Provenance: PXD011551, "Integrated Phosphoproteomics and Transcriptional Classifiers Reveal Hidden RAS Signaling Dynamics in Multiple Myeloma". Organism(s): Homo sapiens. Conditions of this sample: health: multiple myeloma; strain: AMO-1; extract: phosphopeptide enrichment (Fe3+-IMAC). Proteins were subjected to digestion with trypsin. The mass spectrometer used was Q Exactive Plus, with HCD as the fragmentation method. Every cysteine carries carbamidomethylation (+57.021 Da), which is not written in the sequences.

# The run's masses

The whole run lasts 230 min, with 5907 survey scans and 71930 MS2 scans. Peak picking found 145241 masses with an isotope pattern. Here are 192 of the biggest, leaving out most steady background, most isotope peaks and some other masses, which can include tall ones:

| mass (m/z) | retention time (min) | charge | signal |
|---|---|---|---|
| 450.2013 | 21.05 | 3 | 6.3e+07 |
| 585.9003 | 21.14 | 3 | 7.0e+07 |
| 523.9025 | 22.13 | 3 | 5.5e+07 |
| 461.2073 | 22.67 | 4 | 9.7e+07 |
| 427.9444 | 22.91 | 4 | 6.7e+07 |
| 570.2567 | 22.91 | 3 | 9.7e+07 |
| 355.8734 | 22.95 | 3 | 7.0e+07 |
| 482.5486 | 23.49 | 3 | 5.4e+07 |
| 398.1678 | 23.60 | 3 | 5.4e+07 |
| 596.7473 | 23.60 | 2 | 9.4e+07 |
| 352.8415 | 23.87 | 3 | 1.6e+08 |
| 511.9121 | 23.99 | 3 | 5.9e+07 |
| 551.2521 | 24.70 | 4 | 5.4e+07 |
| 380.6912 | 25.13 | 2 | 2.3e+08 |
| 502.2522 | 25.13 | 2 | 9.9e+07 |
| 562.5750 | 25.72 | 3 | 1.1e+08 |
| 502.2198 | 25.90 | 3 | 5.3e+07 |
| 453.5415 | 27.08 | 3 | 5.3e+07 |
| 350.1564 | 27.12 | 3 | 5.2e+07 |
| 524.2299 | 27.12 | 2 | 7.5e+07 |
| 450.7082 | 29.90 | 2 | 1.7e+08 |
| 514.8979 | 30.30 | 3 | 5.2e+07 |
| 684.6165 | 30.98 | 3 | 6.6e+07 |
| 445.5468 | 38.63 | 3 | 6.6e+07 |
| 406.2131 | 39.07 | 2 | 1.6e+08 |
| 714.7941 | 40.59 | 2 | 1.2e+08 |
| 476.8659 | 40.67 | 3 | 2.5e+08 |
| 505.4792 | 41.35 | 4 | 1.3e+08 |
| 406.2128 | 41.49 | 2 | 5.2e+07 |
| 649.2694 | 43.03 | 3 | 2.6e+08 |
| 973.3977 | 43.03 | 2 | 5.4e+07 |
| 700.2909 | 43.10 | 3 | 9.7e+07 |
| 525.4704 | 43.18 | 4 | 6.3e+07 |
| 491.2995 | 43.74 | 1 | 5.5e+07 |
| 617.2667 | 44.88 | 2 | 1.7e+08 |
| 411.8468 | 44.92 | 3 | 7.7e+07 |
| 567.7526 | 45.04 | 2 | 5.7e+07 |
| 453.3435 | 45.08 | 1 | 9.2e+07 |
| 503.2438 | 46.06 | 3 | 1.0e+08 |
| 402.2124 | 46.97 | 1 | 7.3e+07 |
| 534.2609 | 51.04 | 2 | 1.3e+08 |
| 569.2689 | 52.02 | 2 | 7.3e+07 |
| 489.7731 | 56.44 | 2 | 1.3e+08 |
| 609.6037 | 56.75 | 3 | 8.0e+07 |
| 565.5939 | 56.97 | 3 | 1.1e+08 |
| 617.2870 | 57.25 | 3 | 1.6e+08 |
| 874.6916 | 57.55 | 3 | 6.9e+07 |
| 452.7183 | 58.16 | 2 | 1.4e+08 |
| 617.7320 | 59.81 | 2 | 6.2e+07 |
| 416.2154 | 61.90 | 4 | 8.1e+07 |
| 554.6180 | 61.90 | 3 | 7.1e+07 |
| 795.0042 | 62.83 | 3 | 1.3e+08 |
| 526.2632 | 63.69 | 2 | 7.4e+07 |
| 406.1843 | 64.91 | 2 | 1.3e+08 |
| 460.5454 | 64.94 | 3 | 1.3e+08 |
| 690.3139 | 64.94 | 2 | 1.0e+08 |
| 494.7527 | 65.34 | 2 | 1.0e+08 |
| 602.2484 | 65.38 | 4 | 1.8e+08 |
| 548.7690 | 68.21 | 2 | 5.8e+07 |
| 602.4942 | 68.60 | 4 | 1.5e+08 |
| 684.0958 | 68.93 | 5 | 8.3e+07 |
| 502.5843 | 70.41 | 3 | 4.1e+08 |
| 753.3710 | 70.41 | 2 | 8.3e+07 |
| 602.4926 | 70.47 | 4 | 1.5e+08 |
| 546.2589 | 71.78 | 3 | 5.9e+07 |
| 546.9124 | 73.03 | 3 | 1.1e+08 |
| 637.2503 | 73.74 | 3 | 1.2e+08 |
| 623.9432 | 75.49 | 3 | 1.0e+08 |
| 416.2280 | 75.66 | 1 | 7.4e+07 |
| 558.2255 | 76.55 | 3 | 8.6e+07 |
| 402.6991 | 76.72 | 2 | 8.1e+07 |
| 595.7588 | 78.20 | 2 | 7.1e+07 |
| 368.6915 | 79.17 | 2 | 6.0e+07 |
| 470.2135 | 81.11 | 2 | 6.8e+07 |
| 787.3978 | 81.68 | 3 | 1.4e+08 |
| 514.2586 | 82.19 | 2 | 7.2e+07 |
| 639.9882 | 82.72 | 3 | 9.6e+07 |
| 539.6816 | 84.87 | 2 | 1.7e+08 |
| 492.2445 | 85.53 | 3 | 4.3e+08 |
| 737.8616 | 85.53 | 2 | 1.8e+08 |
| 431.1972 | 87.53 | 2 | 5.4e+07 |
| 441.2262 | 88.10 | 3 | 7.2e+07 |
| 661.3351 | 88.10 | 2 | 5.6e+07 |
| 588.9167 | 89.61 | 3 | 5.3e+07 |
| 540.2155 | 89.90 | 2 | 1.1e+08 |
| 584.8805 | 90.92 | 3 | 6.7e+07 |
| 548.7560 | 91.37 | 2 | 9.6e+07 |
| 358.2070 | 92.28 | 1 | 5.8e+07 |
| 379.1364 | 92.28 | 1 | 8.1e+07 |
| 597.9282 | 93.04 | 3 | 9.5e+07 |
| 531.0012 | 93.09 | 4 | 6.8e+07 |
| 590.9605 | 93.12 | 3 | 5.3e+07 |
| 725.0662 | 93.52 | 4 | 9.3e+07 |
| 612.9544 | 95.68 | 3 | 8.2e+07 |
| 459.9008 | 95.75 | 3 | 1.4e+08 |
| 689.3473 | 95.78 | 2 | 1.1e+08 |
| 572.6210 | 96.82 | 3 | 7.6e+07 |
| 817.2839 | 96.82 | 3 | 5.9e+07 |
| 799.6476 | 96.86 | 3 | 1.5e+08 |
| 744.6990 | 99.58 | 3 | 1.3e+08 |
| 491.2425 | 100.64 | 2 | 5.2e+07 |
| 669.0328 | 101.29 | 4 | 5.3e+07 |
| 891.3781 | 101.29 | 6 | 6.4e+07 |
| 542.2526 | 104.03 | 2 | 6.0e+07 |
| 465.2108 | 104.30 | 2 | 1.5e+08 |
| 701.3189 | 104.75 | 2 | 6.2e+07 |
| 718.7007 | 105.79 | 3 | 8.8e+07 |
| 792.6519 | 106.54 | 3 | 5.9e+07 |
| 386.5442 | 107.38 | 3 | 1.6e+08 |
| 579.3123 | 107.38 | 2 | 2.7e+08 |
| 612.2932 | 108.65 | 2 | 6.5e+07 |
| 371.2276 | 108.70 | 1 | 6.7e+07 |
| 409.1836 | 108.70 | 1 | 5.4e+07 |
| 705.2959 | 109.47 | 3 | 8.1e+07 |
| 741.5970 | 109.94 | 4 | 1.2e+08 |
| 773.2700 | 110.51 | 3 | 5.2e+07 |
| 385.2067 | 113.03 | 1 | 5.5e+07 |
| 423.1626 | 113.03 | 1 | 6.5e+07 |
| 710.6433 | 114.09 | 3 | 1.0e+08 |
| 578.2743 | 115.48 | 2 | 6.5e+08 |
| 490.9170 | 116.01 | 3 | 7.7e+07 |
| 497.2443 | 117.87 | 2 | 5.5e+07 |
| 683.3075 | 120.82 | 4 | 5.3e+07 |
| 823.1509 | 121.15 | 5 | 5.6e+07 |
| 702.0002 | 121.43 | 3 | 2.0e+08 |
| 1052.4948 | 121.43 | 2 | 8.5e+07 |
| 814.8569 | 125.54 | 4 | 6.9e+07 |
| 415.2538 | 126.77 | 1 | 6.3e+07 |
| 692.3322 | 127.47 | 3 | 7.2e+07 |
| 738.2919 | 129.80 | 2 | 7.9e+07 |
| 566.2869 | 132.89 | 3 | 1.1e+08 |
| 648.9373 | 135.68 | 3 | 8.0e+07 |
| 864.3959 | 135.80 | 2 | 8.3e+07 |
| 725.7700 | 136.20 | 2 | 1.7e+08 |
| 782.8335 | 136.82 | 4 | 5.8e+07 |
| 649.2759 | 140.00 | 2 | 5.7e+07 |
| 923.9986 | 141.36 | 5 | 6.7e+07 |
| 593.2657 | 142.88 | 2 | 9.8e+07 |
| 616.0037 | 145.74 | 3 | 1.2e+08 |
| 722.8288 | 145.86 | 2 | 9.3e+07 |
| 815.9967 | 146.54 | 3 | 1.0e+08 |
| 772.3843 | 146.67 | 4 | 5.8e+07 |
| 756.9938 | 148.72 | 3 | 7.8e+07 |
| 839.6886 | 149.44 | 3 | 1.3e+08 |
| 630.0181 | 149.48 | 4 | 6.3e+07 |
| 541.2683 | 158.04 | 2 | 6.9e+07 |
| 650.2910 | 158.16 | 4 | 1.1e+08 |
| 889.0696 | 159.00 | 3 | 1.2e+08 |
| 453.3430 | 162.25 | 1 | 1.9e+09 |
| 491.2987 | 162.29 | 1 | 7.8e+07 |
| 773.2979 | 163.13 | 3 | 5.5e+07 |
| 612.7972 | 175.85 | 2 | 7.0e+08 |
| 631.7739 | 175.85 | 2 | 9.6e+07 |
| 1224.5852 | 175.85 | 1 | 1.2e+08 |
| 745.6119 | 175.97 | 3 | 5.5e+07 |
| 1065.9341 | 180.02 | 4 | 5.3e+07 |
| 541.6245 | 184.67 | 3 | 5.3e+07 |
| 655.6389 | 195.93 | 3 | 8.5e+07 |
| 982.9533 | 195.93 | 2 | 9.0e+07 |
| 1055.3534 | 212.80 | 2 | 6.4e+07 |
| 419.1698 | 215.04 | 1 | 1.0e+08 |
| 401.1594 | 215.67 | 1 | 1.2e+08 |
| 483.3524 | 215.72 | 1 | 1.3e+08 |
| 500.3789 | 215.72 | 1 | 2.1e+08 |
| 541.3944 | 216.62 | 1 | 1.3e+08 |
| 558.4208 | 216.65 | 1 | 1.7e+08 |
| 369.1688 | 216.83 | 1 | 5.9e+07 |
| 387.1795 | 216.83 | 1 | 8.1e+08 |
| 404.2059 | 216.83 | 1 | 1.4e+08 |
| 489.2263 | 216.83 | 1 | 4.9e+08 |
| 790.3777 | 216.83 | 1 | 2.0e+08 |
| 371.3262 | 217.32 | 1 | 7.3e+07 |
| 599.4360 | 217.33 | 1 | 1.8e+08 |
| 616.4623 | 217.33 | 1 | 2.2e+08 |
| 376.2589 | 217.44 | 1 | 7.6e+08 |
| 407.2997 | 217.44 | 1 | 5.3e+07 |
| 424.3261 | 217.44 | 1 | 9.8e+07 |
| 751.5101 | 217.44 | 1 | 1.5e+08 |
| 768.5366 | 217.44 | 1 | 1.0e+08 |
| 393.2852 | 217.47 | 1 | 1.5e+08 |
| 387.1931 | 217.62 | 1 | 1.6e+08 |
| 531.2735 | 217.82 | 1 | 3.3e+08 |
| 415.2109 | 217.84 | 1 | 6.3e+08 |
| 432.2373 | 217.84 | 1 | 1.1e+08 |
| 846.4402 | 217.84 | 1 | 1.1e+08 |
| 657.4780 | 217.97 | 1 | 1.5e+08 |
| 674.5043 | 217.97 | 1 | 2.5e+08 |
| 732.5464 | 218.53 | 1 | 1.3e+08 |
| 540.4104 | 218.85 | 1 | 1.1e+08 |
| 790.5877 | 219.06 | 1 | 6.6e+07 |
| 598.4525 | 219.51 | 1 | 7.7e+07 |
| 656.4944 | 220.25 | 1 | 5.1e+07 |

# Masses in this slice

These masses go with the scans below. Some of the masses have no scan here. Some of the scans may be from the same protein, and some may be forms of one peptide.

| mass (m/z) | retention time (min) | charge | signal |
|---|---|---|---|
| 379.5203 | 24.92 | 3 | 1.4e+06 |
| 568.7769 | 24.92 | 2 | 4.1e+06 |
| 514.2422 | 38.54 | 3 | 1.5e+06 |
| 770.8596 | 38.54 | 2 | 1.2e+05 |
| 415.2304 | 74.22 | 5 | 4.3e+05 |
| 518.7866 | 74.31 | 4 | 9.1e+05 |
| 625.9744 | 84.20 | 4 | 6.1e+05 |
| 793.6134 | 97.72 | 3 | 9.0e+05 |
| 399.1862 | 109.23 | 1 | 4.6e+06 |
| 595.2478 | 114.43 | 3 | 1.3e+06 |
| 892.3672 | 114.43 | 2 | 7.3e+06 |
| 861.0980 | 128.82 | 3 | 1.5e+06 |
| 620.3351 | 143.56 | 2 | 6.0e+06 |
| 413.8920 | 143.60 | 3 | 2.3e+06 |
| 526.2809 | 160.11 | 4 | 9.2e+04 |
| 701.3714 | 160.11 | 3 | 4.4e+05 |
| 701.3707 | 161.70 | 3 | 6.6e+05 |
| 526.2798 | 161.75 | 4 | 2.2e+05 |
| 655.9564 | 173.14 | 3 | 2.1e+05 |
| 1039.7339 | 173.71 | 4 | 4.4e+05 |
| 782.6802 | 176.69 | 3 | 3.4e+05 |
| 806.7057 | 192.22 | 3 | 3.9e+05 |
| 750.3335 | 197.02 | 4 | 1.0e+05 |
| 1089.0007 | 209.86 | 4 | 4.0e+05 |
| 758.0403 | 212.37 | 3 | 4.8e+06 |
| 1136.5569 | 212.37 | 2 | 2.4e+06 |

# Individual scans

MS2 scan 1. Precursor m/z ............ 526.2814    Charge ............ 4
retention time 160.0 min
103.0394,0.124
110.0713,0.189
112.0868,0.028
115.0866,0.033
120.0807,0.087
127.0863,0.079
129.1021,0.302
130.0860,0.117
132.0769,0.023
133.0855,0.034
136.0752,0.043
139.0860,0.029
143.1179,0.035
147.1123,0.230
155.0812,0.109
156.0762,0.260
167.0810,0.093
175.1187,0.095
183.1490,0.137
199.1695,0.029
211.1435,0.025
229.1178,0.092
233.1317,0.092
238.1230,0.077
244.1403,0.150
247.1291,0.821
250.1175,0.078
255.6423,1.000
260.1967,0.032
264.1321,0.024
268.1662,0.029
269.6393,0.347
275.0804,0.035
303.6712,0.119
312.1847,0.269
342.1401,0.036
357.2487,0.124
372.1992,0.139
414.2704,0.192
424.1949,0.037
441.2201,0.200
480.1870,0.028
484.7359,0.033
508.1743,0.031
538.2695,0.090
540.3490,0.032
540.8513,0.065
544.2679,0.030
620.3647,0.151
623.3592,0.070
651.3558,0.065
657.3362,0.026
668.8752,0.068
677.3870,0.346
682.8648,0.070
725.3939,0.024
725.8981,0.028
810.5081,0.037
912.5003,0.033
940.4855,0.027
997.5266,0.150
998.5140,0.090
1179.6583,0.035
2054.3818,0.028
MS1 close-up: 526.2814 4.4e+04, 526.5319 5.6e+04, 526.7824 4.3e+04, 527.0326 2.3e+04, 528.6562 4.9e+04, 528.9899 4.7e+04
Peptide: RSQS[Phospho]PINCIRPSVLGPLK
Confidence in the match: 99%
Matched peaks: 112.0868 = Imm-R-NH3; 129.1021 = y1-H2O; 130.0860 = y1-NH3; 147.1123 = y1; 244.1403 = b2; 260.1967 = y2; 268.1662 = int LGP; 269.6393 = b5-H3PO4^2+; 357.2487 = y3; 372.1992 = b3; 414.2704 = y4; 441.2201 = b4-H3PO4; 538.2695 = b5-H3PO4; 540.3490 = y10^2+; 544.2679 = int NCIR; 620.3647 = y11^2+; 651.3558 = b6-H3PO4; 668.8752 = y12-NH3^2+; 677.3870 = y12^2+; 810.5081 = y8

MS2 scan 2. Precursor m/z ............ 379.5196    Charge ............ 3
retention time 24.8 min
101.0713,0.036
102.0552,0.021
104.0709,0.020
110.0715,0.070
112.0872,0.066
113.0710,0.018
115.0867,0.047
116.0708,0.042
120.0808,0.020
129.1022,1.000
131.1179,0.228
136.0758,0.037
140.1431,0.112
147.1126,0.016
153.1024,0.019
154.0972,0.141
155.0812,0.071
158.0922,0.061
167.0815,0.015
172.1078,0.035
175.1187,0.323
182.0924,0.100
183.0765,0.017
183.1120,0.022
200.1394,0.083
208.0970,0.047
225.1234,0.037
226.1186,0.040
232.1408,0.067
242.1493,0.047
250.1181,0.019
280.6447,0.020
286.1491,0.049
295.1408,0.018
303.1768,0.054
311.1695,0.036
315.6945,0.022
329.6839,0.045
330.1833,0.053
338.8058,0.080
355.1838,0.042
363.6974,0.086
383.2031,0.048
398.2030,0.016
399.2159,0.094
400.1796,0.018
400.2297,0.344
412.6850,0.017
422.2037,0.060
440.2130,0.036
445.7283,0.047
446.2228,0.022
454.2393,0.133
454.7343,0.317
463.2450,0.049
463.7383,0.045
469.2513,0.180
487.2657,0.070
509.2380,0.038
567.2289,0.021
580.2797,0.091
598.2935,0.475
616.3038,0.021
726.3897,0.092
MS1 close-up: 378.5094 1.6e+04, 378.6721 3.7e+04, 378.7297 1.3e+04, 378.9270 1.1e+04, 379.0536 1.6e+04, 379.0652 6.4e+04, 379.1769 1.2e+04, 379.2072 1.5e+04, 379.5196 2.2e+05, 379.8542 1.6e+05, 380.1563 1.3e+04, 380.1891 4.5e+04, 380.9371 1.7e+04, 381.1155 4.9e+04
Peptide: LQAKES[Phospho]PQR
Confidence in the match: 99%
Matched peaks: 101.0713 = Imm-Q; 102.0552 = Imm-E; 112.0872 = Imm-R-NH3; 158.0922 = y1-NH3; 175.1187 = y1; 225.1234 = b2-NH3; 242.1493 = b2; 286.1491 = y2-NH3; 303.1768 = y2; 363.6974 = y6-H3PO4^2+; 383.2031 = y3-NH3; 399.2159 = y7-H3PO4^2+; 400.2297 = y3; 412.6850 = y6^2+; 463.2450 = y8-H3PO4^2+; 469.2513 = y4-H3PO4; 567.2289 = y4; 598.2935 = y5-H3PO4; 726.3897 = y6-H3PO4

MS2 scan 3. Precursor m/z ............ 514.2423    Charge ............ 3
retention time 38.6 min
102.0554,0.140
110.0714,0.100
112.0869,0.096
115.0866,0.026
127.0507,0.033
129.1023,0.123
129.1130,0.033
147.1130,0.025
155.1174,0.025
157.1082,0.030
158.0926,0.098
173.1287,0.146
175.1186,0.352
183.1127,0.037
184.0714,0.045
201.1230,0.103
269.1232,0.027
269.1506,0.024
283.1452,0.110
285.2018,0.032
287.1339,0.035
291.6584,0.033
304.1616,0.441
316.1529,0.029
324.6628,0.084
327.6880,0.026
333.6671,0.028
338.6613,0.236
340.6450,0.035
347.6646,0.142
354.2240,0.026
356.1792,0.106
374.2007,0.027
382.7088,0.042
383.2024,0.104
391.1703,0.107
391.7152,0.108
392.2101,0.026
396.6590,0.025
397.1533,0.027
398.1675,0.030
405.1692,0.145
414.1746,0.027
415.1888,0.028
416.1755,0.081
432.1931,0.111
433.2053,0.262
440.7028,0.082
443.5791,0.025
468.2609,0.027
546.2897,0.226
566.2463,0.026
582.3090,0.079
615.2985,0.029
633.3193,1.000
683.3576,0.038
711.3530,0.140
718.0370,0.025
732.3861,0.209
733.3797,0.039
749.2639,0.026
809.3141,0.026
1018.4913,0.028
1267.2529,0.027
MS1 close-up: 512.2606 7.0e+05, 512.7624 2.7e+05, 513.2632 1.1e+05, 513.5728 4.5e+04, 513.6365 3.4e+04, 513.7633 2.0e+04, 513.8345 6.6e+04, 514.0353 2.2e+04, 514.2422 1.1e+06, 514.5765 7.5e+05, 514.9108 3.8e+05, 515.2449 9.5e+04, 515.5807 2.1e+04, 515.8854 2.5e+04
Peptide: RKS[Phospho]GGNEVSIEER
Confidence in the match: 99%
Matched peaks: 102.0554 = Imm-E; 112.0869 = Imm-R-NH3; 129.1130 = a1; 157.1082 = y1-H2O; 158.0926 = y1-NH3; 173.1287 = int SI-CO; 175.1186 = y1; 183.1127 = int SI-H2O; 201.1230 = int SI; 285.2018 = b2; 287.1339 = y2-NH3; 291.6584 = b6-H3PO4^2+; 304.1616 = y2; 340.6450 = b6^2+; 354.2240 = b3-H3PO4; 356.1792 = b7-H3PO4^2+; 396.6590 = b7-NH3^2+; 405.1692 = b7^2+; 415.1888 = y3-H2O; 416.1755 = y3-NH3; 433.2053 = y3; 468.2609 = b5-H3PO4; 546.2897 = y4; 566.2463 = b5; 582.3090 = b6-H3PO4; 615.2985 = y5-H2O; 633.3193 = y5; 711.3530 = b7-H3PO4; 732.3861 = y6; 809.3141 = b7

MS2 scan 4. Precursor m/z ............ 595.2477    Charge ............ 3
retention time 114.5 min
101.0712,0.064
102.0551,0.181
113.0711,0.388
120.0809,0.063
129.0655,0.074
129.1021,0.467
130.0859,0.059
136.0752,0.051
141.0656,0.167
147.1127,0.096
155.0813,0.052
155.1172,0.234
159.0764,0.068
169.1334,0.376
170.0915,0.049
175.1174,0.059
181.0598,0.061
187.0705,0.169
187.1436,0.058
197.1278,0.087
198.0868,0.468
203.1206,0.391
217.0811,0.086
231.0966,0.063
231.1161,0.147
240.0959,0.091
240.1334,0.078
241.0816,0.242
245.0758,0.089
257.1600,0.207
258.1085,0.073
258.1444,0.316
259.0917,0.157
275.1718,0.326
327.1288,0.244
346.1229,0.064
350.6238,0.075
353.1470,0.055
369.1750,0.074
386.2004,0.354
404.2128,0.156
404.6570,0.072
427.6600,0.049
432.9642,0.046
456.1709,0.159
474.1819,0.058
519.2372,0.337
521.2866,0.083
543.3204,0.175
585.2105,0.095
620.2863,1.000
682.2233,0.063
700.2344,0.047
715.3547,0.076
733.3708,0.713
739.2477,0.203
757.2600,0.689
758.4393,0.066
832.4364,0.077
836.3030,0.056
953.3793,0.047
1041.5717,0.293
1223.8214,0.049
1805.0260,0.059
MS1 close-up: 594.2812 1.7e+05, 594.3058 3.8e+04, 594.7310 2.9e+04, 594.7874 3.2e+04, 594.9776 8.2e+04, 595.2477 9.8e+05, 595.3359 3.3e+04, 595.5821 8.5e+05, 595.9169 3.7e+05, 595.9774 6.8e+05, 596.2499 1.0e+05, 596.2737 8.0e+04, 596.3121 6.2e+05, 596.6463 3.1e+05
Peptide: S[Phospho]AGEEEDGPVLTDEQK
Confidence in the match: 99%
Matched peaks: 101.0712 = Imm-Q; 102.0551 = Imm-E; 129.0655 = int AG; 129.1021 = y1-H2O; 130.0859 = y1-NH3; 141.0656 = b2-H3PO4; 147.1127 = y1; 155.0813 = int GP; 159.0764 = int GE-CO; 169.1334 = int PV-CO; 187.0705 = int GE; 197.1278 = int PV; 198.0868 = b3-H3PO4; 217.0811 = int TD; 231.0966 = int EE-CO; 240.0959 = int EQ-H2O; 241.0816 = int EE-H2O; 245.0758 = int ED; 257.1600 = y2-H2O; 258.1085 = int EQ; 258.1444 = y2-NH3; 259.0917 = int EE; 275.1718 = y2; 327.1288 = b4-H3PO4; 346.1229 = int TDE; 369.1750 = int DGPV; 386.2004 = y3-H2O; 404.2128 = y3; 456.1709 = b5-H3PO4; 474.1819 = int TDEQ; 519.2372 = y4; 585.2105 = b6-H3PO4; 620.2863 = y5; 700.2344 = b7-H3PO4; 715.3547 = y6-H2O; 733.3708 = y6; 757.2600 = b8-H3PO4; 832.4364 = y7; 953.3793 = b10-H3PO4

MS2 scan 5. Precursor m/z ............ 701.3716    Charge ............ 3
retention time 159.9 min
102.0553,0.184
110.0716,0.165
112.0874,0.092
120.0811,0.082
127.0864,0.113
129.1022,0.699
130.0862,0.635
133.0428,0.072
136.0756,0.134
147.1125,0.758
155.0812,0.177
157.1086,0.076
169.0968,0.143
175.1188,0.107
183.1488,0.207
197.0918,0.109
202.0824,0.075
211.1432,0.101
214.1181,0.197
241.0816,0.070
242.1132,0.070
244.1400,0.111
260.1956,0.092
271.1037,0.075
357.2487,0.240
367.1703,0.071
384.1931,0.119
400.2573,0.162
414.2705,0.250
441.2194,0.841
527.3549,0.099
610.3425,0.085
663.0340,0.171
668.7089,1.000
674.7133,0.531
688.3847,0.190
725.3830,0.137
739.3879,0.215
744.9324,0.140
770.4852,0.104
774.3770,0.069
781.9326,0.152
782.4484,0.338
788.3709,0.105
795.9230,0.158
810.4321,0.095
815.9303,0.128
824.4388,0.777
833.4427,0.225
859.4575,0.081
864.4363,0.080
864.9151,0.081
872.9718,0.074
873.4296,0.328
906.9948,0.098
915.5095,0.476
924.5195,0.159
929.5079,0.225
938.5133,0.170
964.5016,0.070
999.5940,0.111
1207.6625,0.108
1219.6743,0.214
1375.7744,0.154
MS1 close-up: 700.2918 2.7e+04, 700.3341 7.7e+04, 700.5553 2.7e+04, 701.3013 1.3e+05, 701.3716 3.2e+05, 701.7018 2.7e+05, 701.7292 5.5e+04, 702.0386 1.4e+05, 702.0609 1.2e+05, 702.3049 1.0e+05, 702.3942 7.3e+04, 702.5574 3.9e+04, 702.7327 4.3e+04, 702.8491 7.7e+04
The same neutral mass as scan 1, at another charge and at about the same time. The peaks in common include scan 1's b2, y1, y2, y3 and y4.
Peptide: RSQS[Phospho]PINCIRPSVLGPLK
Confidence in the match: 90%
Matched peaks: 112.0874 = Imm-R-NH3; 127.0864 = int GP-CO; 129.1022 = y1-H2O; 130.0862 = y1-NH3; 133.0428 = Imm-C(cam); 147.1125 = y1; 155.0812 = int GP; 183.1488 = int PI-CO; 211.1432 = int PI; 244.1400 = b2; 260.1956 = y2; 357.2487 = y3; 414.2705 = y4; 441.2194 = b4-H3PO4; 527.3549 = y5; 668.7089 = precursor-H3PO4^3+; 739.3879 = b13-H3PO4^2+; 782.4484 = y14^2+; 788.3709 = b13^2+; 795.9230 = b14-H3PO4^2+; 824.4388 = b15-H3PO4^2+; 864.9151 = b15-NH3^2+; 872.9718 = b16-H3PO4^2+; 873.4296 = b15^2+; 929.5079 = b17-H3PO4^2+; 964.5016 = y17-H2O^2+

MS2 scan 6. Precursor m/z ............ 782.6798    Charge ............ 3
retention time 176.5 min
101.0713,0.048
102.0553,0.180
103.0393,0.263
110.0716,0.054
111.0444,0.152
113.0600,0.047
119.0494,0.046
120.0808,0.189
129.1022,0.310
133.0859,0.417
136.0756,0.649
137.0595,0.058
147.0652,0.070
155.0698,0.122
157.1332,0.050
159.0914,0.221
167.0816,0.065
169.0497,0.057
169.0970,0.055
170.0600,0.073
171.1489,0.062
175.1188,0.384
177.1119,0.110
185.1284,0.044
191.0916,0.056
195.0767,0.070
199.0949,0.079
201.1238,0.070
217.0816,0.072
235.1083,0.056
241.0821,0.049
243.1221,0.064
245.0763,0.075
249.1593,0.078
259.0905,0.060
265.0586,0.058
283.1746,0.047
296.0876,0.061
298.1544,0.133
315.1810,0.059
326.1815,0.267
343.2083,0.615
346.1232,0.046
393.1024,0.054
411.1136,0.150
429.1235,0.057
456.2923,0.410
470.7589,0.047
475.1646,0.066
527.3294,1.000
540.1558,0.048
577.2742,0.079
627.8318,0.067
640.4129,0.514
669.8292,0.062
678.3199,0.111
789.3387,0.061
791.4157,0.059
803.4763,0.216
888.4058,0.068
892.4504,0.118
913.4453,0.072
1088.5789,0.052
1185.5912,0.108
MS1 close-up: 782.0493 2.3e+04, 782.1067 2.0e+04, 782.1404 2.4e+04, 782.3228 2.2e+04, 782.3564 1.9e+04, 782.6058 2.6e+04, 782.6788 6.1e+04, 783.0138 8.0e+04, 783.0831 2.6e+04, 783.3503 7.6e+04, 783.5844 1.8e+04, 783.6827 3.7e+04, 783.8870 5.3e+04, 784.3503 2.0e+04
Peptide: WKSEEEVES[Phospho]DDEYLALPAR
Confidence in the match: 99%
Matched peaks: 102.0553 = Imm-E; 136.0756 = Imm-Y; 157.1332 = int LA-CO; 159.0914 = Imm-W; 169.0970 = int PA; 175.1188 = y1; 185.1284 = int LA; 217.0816 = int SE; 241.0821 = int EE-H2O; 245.0763 = int DE; 259.0905 = int EE; 298.1544 = b2-NH3; 315.1810 = b2; 326.1815 = y3-NH3; 343.2083 = y3; 346.1232 = int SEE; 456.2923 = y4; 475.1646 = int SEEE; 527.3294 = y5; 640.4129 = y6; 789.3387 = b6; 803.4763 = y7; 888.4058 = b7

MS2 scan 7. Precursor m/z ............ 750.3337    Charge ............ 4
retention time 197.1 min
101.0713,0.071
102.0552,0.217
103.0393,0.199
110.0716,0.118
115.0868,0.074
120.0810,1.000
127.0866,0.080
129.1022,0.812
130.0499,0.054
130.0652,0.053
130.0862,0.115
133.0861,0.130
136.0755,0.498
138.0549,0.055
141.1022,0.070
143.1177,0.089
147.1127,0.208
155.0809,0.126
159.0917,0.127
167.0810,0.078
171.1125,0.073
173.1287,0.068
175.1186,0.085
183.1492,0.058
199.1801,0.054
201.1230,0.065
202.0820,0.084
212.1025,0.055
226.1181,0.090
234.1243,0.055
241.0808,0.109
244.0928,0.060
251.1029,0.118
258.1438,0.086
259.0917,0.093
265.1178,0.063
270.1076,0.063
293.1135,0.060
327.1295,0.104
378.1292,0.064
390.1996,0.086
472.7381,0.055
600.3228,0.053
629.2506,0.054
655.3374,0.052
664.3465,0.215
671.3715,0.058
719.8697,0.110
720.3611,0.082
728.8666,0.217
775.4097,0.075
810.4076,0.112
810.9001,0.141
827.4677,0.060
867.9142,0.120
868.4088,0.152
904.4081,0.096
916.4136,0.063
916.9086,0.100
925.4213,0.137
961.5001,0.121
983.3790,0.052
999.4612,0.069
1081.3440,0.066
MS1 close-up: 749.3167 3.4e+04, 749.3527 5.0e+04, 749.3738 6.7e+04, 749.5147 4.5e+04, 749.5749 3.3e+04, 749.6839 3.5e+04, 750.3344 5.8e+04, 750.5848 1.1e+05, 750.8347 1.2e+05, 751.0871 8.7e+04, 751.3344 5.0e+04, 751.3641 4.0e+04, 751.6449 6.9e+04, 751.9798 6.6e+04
Peptide: FKGPGDTSNFDDYEEEEIRVS[Phospho]INEK
Confidence in the match: 90%
Matched peaks: 102.0552 = Imm-E; 120.0810 = Imm-F; 127.0866 = int GP-CO; 129.1022 = y1-H2O; 130.0862 = y1-NH3; 136.0755 = Imm-Y; 147.1127 = y1; 155.0809 = int GP; 202.0820 = int SN; 212.1025 = int GPG; 241.0808 = int EE-H2O; 244.0928 = int NE; 258.1438 = y2-H2O; 259.0917 = int EE; 265.1178 = int YE-CO; 270.1076 = int PGD; 293.1135 = int YE; 327.1295 = y5-NH3^2+; 378.1292 = int FDD; 390.1996 = y3; 664.3465 = y11-H3PO4^2+; 671.3715 = y6-H3PO4; 728.8666 = y12-H3PO4^2+; 810.4076 = y13-H3PO4^2+; 827.4677 = y7-H3PO4; 867.9142 = y14-H3PO4^2+; 868.4088 = y14-H3PO4^2+ iso1; 904.4081 = b9; 916.9086 = y14^2+; 925.4213 = y15-H3PO4^2+

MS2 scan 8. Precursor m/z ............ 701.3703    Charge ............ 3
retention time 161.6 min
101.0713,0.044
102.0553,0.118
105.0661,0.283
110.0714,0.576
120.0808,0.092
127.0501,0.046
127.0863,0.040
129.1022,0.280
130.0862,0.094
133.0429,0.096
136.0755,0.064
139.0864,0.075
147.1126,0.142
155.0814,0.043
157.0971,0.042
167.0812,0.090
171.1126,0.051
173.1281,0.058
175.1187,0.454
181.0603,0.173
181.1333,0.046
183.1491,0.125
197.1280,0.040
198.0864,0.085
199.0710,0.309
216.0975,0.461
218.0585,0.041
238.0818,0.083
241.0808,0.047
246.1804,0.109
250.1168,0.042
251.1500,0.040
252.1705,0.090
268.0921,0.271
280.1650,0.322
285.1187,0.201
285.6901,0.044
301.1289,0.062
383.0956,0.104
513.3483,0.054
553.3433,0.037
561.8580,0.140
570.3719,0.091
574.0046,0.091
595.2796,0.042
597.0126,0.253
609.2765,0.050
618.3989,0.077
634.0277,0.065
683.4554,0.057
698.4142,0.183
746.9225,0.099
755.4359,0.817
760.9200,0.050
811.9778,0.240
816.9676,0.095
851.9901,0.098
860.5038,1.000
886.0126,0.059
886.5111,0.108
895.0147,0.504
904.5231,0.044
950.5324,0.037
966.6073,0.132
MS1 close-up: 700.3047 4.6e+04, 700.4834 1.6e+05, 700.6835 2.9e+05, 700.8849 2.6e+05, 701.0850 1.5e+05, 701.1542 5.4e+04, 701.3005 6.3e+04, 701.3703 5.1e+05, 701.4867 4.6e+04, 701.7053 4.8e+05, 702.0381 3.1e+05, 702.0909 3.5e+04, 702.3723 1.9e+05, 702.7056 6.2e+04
Peptide: SQS[Phospho]PINCIRPSVLGPLKR
Confidence in the match: 99%
Matched peaks: 101.0713 = Imm-Q; 127.0863 = int GP-CO; 133.0429 = Imm-C(cam); 155.0814 = int GP; 171.1126 = int LG; 175.1187 = y1; 198.0864 = b2-H2O; 199.0710 = b2-NH3; 216.0975 = b2; 285.1187 = b3-H3PO4; 285.6901 = y5^2+; 383.0956 = b3; 513.3483 = y4; 553.3433 = y5-NH3; 561.8580 = y10^2+; 570.3719 = y5; 574.0046 = y15^3+; 618.3989 = y11^2+; 683.4554 = y6; 698.4142 = y12^2+; 746.9225 = y13-NH3^2+; 755.4359 = y13^2+; 811.9778 = y14^2+; 851.9901 = y15-NH3^2+; 860.5038 = y15^2+; 895.0147 = y16-H3PO4^2+; 966.6073 = y9

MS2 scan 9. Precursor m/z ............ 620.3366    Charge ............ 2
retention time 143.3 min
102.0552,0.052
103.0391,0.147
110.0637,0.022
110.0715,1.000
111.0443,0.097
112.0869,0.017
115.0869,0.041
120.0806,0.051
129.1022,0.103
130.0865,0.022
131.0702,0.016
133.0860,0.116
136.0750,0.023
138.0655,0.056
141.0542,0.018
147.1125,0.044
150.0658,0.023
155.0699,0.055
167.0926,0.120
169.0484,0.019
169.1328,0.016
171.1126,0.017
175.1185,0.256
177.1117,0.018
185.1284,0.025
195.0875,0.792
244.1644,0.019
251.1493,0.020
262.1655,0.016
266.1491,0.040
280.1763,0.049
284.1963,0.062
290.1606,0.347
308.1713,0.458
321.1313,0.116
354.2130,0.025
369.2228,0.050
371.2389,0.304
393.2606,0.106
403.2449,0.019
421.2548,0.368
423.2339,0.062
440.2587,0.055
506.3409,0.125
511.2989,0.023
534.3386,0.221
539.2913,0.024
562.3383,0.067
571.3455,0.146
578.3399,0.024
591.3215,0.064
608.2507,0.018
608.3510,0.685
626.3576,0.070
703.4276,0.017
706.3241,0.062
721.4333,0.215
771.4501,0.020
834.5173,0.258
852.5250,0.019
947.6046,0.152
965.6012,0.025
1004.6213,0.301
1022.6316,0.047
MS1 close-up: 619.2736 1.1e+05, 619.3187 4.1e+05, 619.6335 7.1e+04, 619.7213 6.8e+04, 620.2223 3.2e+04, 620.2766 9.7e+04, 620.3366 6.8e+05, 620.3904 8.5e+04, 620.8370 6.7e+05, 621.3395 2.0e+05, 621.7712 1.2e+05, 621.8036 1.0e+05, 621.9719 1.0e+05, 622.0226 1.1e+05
Peptide: HGLLLPAS[Phospho]PVR
Confidence in the match: 99%
Matched peaks: 110.0715 = Imm-H; 112.0869 = Imm-R-NH3; 167.0926 = a2; 171.1126 = int GL; 175.1185 = y1; 195.0875 = b2; 280.1763 = a3; 284.1963 = int GLL; 290.1606 = b3-H2O; 308.1713 = b3; 354.2130 = y3-NH3; 371.2389 = y3; 393.2606 = a4; 403.2449 = b4-H2O; 421.2548 = b4; 440.2587 = y4-H3PO4; 506.3409 = a5; 511.2989 = y5-H3PO4; 534.3386 = b5; 571.3455 = precursor-H3PO4^2+; 608.3510 = y6-H3PO4; 706.3241 = y6; 721.4333 = y7-H3PO4; 771.4501 = b8-H3PO4; 834.5173 = y8-H3PO4; 947.6046 = y9-H3PO4; 1004.6213 = y10-H3PO4

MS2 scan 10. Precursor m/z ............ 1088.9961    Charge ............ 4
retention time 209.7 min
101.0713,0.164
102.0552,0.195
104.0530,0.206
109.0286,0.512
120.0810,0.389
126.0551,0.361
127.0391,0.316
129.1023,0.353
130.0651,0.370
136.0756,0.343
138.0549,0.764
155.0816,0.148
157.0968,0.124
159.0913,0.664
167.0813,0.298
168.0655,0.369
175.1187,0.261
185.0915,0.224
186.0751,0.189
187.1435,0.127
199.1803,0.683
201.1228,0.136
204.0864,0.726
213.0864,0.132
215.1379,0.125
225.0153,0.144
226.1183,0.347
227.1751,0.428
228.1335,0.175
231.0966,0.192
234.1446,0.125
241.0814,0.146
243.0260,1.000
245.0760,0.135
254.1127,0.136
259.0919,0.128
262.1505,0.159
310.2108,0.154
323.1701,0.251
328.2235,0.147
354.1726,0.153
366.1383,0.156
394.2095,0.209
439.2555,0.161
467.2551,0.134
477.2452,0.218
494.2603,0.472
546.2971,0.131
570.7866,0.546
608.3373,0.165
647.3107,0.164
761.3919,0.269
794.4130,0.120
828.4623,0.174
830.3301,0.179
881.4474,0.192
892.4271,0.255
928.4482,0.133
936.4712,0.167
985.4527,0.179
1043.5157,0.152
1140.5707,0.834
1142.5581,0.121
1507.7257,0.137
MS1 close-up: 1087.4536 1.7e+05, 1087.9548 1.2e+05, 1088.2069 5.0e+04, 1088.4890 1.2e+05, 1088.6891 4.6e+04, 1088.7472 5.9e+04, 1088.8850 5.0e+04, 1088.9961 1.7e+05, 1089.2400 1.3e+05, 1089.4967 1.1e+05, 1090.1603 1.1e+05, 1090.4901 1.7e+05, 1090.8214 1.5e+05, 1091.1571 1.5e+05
Peptide: LITEPPQAT[Phospho]LWSPSMVCGMTTPPTS[Phospho]PGNVPPDLSHPYSK at M+2
Confidence in the match: 25%
Runners-up: LITEPPQATLWS[Phospho]PSMVCGMTTPPTS[Phospho]PGNVPPDLSHPYSK at M+2, 15%; LITEPPQAT[Phospho]LWSPSMVCGMTTPPT[Phospho]SPGNVPPDLSHPYSK at M+2, 5%; anything else, 55%
The peaks do not settle the modification site.
Matched peaks under the best match: 101.0713 = Imm-Q; 102.0552 = Imm-E; 104.0530 = Imm-M; 129.1023 = y1-H2O; 136.0756 = Imm-Y; 159.0913 = Imm-W; 199.1803 = a2; 227.1751 = b2; 234.1446 = y2; 310.2108 = b3-H2O; 323.1701 = int PPQ; 328.2235 = b3; 394.2095 = int PPQA; 439.2555 = b4-H2O; 494.2603 = y4; 570.7866 = y10^2+; 647.3107 = int PPDLSH; 928.4482 = y8-H2O; 936.4712 = y18-H3PO4^2+; 985.4527 = y18^2+; 1043.5157 = y9; 1140.5707 = y10

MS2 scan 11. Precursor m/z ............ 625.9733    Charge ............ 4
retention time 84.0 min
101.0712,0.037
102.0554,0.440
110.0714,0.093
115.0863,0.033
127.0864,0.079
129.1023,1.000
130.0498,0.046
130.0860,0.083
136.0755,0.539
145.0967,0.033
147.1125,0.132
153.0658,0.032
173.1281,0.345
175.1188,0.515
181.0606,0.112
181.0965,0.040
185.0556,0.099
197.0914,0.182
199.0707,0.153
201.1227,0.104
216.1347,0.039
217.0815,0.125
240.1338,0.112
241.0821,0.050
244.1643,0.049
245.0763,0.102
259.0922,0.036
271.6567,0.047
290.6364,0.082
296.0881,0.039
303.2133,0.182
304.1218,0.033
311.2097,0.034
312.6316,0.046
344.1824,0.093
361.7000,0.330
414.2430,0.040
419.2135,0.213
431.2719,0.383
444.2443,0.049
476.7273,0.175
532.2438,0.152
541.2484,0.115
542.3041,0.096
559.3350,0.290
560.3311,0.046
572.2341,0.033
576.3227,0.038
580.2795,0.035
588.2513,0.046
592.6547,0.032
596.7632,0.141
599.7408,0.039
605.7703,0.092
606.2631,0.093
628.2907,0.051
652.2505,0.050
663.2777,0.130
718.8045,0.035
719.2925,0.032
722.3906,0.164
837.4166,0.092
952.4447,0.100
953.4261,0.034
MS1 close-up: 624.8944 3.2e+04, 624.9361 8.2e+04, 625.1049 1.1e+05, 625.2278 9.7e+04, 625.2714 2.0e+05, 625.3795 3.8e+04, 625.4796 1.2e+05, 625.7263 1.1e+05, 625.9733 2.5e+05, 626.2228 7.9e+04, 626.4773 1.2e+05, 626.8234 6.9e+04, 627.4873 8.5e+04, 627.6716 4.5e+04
Peptide: not identified

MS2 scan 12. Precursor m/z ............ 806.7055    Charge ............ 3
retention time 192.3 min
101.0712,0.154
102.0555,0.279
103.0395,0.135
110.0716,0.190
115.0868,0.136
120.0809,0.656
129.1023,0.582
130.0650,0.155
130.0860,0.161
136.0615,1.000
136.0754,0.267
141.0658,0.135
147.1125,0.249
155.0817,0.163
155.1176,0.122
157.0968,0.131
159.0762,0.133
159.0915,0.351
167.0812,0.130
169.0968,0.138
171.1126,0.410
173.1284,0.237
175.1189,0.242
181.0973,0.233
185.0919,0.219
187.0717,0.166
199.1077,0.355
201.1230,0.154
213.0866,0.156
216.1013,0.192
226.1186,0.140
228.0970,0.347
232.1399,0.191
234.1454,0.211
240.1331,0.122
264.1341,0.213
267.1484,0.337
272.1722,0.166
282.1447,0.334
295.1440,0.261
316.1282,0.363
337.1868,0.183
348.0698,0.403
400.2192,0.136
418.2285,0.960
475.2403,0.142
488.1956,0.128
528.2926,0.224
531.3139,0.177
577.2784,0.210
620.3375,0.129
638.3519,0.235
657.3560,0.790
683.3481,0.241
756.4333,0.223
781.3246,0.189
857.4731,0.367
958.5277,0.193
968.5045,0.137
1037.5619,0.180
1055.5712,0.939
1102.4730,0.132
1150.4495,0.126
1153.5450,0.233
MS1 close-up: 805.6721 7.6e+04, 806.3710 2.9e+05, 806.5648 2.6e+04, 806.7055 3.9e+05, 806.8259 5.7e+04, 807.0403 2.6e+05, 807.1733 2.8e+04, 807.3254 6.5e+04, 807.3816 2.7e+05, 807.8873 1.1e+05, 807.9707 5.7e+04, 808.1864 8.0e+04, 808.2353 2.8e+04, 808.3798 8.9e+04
Peptide: WETTMGEASASIPTTVGS[Phospho]LPSSK at M+1
Confidence in the match: 90%
Matched peaks: 102.0555 = Imm-E; 129.1023 = y1-H2O; 130.0860 = y1-NH3; 147.1125 = y1; 159.0915 = Imm-W; 234.1454 = y2; 316.1282 = b2; 400.2192 = y4-H2O; 418.2285 = y4; 528.2926 = y11-H3PO4^2+; 531.3139 = y5; 577.2784 = y11^2+; 657.3560 = y7-H3PO4; 857.4731 = y9-H3PO4; 958.5277 = y10-H3PO4; 1055.5712 = y11-H3PO4; 1153.5450 = y11

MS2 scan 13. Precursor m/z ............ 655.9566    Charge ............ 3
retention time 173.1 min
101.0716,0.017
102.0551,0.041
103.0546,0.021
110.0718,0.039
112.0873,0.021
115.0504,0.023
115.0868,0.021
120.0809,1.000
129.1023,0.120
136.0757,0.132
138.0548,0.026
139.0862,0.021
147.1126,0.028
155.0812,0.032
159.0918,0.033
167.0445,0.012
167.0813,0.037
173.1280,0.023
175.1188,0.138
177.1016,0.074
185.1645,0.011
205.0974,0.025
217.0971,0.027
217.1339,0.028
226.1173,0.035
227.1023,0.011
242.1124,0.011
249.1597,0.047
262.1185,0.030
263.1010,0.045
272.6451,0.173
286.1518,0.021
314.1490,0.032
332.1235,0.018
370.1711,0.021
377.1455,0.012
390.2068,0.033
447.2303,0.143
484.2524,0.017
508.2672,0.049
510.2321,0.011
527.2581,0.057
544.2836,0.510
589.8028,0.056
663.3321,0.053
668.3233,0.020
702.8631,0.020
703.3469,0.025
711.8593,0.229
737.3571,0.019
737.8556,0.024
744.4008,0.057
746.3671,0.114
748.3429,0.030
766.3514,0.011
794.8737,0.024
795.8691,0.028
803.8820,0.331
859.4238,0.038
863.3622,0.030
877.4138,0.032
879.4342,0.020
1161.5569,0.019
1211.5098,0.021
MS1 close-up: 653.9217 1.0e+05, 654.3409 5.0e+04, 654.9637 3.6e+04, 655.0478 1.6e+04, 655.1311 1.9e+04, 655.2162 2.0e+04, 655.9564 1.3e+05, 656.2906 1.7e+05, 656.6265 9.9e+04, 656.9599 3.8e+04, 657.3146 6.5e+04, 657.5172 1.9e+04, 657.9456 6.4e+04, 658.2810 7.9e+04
Peptide: GGFDS[Phospho]PFYRDSLPGSQR
Confidence in the match: 99%
Matched peaks: 101.0716 = Imm-Q; 112.0873 = Imm-R-NH3; 115.0504 = b2; 120.0809 = Imm-F; 136.0757 = Imm-Y; 155.0812 = int PG; 175.1188 = y1; 177.1016 = int GF-CO; 205.0974 = int GF; 242.1124 = int PGS; 262.1185 = b3; 263.1010 = int FD; 272.6451 = y5^2+; 286.1518 = y2-NH3; 370.1711 = int PGSQ; 377.1455 = b4; 390.2068 = y3; 447.2303 = y4; 508.2672 = y9^2+; 527.2581 = y5-NH3; 544.2836 = y5; 589.8028 = y10^2+; 663.3321 = y11^2+; 703.3469 = y12-NH3^2+; 711.8593 = y12^2+; 744.4008 = y7; 746.3671 = y13-H3PO4^2+; 766.3514 = int PFYRDS; 803.8820 = y14-H3PO4^2+; 859.4238 = y8; 877.4138 = y15-H3PO4^2+; 1161.5569 = y10-NH3; 1211.5098 = b11-H3PO4

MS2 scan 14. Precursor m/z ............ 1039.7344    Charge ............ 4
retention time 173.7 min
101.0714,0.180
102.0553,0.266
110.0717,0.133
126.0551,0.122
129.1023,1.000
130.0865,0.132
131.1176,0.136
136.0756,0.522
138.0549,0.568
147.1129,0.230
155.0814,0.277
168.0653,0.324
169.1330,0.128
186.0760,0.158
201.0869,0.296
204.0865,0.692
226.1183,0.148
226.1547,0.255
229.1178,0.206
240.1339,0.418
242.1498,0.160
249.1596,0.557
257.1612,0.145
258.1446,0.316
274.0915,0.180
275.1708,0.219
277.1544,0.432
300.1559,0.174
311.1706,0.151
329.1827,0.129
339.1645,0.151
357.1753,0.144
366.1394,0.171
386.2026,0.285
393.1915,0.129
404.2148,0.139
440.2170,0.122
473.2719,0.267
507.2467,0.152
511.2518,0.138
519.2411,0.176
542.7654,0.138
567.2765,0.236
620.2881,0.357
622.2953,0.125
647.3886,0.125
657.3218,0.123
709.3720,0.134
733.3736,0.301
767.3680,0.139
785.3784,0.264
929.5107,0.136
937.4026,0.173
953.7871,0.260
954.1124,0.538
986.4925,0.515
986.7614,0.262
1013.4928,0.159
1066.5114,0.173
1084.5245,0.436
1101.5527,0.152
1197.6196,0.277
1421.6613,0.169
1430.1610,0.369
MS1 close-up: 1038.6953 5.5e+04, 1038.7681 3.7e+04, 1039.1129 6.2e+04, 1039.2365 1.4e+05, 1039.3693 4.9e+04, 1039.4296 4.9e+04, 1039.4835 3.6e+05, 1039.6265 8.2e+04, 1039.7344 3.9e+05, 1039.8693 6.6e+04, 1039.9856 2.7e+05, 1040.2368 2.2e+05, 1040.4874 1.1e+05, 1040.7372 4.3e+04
Peptide: EKAEAQQVEALPGPS[Phospho]LDQWHRSAGEEEDGPVLTDEQK at M+2
Confidence in the match: 55%
Runners-up: EKAEAQQVEALPGPSLDQWHRS[Phospho]AGEEEDGPVLTDEQK at M+2, 35%
The peaks do not settle the modification site.
Matched peaks under the best match: 101.0714 = Imm-Q; 102.0553 = a1; 110.0717 = Imm-H; 129.1023 = y1-H2O; 130.0865 = y1-NH3; 147.1129 = y1; 240.1339 = b2-H2O; 257.1612 = y2-H2O; 258.1446 = b2; 275.1708 = y2; 300.1559 = int VEA; 311.1706 = b3-H2O; 329.1827 = b3; 339.1645 = int QVE-H2O; 357.1753 = int QVE; 386.2026 = y3-H2O; 393.1915 = b7^2+; 404.2148 = y3; 440.2170 = b4-H2O; 507.2467 = b9^2+; 511.2518 = b5-H2O; 519.2411 = y4; 542.7654 = b10^2+; 567.2765 = int WHRS; 620.2881 = y5; 657.3218 = b6; 733.3736 = y6; 767.3680 = b7-H2O; 785.3784 = b7; 1013.4928 = b9; 1066.5114 = b10-H2O; 1084.5245 = b10; 1101.5527 = y10; 1197.6196 = b11; 1430.1610 = y26-H3PO4^2+

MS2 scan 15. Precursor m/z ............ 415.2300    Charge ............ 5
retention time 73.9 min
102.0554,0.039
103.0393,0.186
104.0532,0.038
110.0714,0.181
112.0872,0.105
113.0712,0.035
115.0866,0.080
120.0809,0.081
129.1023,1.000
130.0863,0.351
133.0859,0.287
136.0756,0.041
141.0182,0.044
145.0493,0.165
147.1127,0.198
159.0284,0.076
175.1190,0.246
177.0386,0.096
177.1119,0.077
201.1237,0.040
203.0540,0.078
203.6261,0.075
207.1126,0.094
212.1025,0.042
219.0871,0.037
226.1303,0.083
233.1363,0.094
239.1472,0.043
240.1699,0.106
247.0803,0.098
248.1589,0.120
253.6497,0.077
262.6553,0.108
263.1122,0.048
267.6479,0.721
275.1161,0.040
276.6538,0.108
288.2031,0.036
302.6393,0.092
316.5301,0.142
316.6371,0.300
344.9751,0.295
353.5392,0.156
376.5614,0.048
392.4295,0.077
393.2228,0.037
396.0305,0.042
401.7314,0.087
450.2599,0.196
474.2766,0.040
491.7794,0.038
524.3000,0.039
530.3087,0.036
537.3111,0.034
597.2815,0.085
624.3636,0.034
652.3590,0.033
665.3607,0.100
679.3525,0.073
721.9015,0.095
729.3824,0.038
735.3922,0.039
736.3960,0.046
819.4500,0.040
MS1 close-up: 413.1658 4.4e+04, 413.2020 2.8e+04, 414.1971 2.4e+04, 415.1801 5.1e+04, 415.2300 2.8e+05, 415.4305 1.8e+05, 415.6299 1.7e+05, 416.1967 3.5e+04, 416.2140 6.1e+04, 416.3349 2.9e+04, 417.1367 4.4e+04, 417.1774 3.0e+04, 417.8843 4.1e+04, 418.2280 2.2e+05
Peptide: KKPNATRPVT[Phospho]PPRGMITK
Confidence in the match: 90%
Matched peaks: 104.0532 = Imm-M; 112.0872 = Imm-R-NH3; 129.1023 = b2^2+; 130.0863 = y1-NH3; 147.1127 = y1; 240.1699 = b2-NH3; 248.1589 = y2; 393.2228 = y7-NH3^2+; 401.7314 = y7^2+; 450.2599 = y8^2+; 474.2766 = y4-H2O; 491.7794 = y9-H3PO4^2+; 652.3590 = int PPRGMI

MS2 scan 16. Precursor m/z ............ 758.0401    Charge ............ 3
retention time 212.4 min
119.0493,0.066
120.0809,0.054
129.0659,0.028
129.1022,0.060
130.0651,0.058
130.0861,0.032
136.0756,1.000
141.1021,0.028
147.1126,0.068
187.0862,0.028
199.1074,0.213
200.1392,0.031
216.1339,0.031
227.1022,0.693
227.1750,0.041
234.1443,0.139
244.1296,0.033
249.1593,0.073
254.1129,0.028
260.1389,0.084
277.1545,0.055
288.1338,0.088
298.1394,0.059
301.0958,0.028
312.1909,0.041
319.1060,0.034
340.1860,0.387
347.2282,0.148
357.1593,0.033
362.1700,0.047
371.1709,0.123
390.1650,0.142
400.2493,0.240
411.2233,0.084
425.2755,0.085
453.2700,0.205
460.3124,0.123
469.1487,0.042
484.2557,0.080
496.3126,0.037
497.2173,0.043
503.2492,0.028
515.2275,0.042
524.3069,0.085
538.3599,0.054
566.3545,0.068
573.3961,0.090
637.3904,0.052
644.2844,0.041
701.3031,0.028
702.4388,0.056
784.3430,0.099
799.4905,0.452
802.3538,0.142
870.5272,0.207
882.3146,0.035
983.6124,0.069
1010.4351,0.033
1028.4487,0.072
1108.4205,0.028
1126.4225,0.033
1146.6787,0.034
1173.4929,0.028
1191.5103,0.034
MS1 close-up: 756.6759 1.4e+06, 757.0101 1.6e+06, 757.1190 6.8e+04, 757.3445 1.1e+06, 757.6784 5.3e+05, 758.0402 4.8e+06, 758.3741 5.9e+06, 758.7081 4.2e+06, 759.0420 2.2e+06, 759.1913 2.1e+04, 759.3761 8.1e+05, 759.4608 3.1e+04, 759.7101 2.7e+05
Peptide: TWT[Phospho]LCGTPEYLAPEIILSK
Confidence in the match: 90%
Runners-up: T[Phospho]WTLCGTPEYLAPEIILSK, 5%; TWTLCGT[Phospho]PEYLAPEIILSK, 5%
The peaks do not settle the modification site.
Matched peaks under the best match: 129.1022 = y1-H2O; 130.0861 = y1-NH3; 136.0756 = Imm-Y; 147.1126 = y1; 199.1074 = int TP; 216.1339 = y2-H2O; 227.1022 = int PE; 227.1750 = int II; 234.1443 = y2; 249.1593 = int YL-CO; 260.1389 = a2; 277.1545 = int YL; 288.1338 = b2; 298.1394 = int APE; 301.0958 = int CGT-H2O; 319.1060 = int CGT; 340.1860 = int PEI; 347.2282 = y3; 371.1709 = b3-H3PO4; 390.1650 = int PEY; 400.2493 = y7^2+; 411.2233 = int LAPE; 453.2700 = int PEII; 460.3124 = y4; 469.1487 = b3; 484.2557 = b4-H3PO4; 503.2492 = int PEYL; 566.3545 = int PEIIL; 573.3961 = y5; 644.2844 = b5-H3PO4; 701.3031 = b6-H3PO4; 702.4388 = y6; 799.4905 = y7; 802.3538 = b7-H3PO4; 870.5272 = y8; 882.3146 = b7-H2O; 983.6124 = y9; 1028.4487 = b9-H3PO4; 1108.4205 = b9-H2O; 1126.4225 = b9; 1146.6787 = y10; 1191.5103 = b10-H3PO4

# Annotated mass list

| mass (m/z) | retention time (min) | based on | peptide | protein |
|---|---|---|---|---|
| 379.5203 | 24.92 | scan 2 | LQAKES[Phospho]PQR | WDR43 |
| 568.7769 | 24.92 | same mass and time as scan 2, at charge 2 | LQAKES[Phospho]PQR | WDR43 |
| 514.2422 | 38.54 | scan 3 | RKS[Phospho]GGNEVSIEER | WDR43 |
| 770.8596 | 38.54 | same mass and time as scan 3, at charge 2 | RKS[Phospho]GGNEVSIEER | WDR43 |
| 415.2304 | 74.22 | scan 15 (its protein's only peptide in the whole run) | KKPNATRPVT[Phospho]PPRGMITK | PPP1CC (rests on one peptide) |
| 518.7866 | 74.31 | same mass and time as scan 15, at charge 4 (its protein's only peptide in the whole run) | KKPNATRPVT[Phospho]PPRGMITK | PPP1CC (rests on one peptide) |
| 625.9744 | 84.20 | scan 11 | not assigned | - |
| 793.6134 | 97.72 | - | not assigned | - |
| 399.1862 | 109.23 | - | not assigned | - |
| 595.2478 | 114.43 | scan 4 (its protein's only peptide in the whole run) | S[Phospho]AGEEEDGPVLTDEQK | ARL6IP4 (rests on one peptide) |
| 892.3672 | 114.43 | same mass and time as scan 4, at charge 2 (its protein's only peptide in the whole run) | S[Phospho]AGEEEDGPVLTDEQK | ARL6IP4 (rests on one peptide) |
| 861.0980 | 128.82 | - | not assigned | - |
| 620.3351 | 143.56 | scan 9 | HGLLLPAS[Phospho]PVR | PABIR1 |
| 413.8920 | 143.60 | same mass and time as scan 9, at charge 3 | HGLLLPAS[Phospho]PVR | PABIR1 |
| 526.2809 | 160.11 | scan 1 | RSQS[Phospho]PINCIRPSVLGPLK | PABIR1 |
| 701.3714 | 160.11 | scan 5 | RSQS[Phospho]PINCIRPSVLGPLK | PABIR1 |
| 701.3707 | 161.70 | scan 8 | SQS[Phospho]PINCIRPSVLGPLKR | PABIR1 |
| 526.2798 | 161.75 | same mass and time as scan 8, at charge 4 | SQS[Phospho]PINCIRPSVLGPLKR | PABIR1 |
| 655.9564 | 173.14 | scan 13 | GGFDS[Phospho]PFYRDSLPGSQR | TSC1 |
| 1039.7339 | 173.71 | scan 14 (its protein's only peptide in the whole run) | EKAEAQQVEALPGPS[Phospho]LDQWHRSAGEEEDGPVLTDEQK at M+2 (site uncertain) | ARL6IP4 (rests on one peptide) |
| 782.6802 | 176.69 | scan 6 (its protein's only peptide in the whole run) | WKSEEEVES[Phospho]DDEYLALPAR | CEP68 (rests on one peptide) |
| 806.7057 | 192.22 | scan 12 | WETTMGEASASIPTTVGS[Phospho]LPSSK at M+1 | TSC1 |
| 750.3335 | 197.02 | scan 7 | FKGPGDTSNFDDYEEEEIRVS[Phospho]INEK | PRKACA |
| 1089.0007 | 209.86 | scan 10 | LITEPPQAT[Phospho]LWSPSMVCGMTTPPTS[Phospho]PGNVPPDLSHPYSK at M+2 (only a guess) | TSC1, if the peptide is right |
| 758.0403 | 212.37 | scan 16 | TWT[Phospho]LCGTPEYLAPEIILSK (site uncertain) | PRKACA (or a close relative) |
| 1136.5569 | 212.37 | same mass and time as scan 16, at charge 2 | TWT[Phospho]LCGTPEYLAPEIILSK (site uncertain) | PRKACA (or a close relative) |

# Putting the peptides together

- Scans 1, 5, 8 and 9: 3 peptides of PPP2R1A-PPP2R2A-interacting phosphatase regulator 1 (PABIR1, Q96E09). These scans cover residues 69-79 and 186-204 of its 287 residues.
- Scans 2 and 3: 2 peptides of WD repeat-containing protein 43 (WDR43, Q15061). These scans cover residues 72-80 and 429-441 of its 677 residues.
- Scans 4 and 14: 2 peptides of ADP-ribosylation factor-like protein 6-interacting protein 4 (ARL6IP4, Q66PJ3). These scans cover residues 127-163 of its 237 residues.
- Scans 7 and 16: 2 peptides of cAMP-dependent protein kinase catalytic subunit alpha (PRKACA, P17612). These scans cover residues 196-214 and 319-343 of its 351 residues. 1 of the peptides could also come from a close relative.
- Scans 12 and 13: 2 peptides of Hamartin (TSC1, Q92574). These scans cover residues 501-517 and 1063-1085 of its 1164 residues. Scan 10 may belong here too.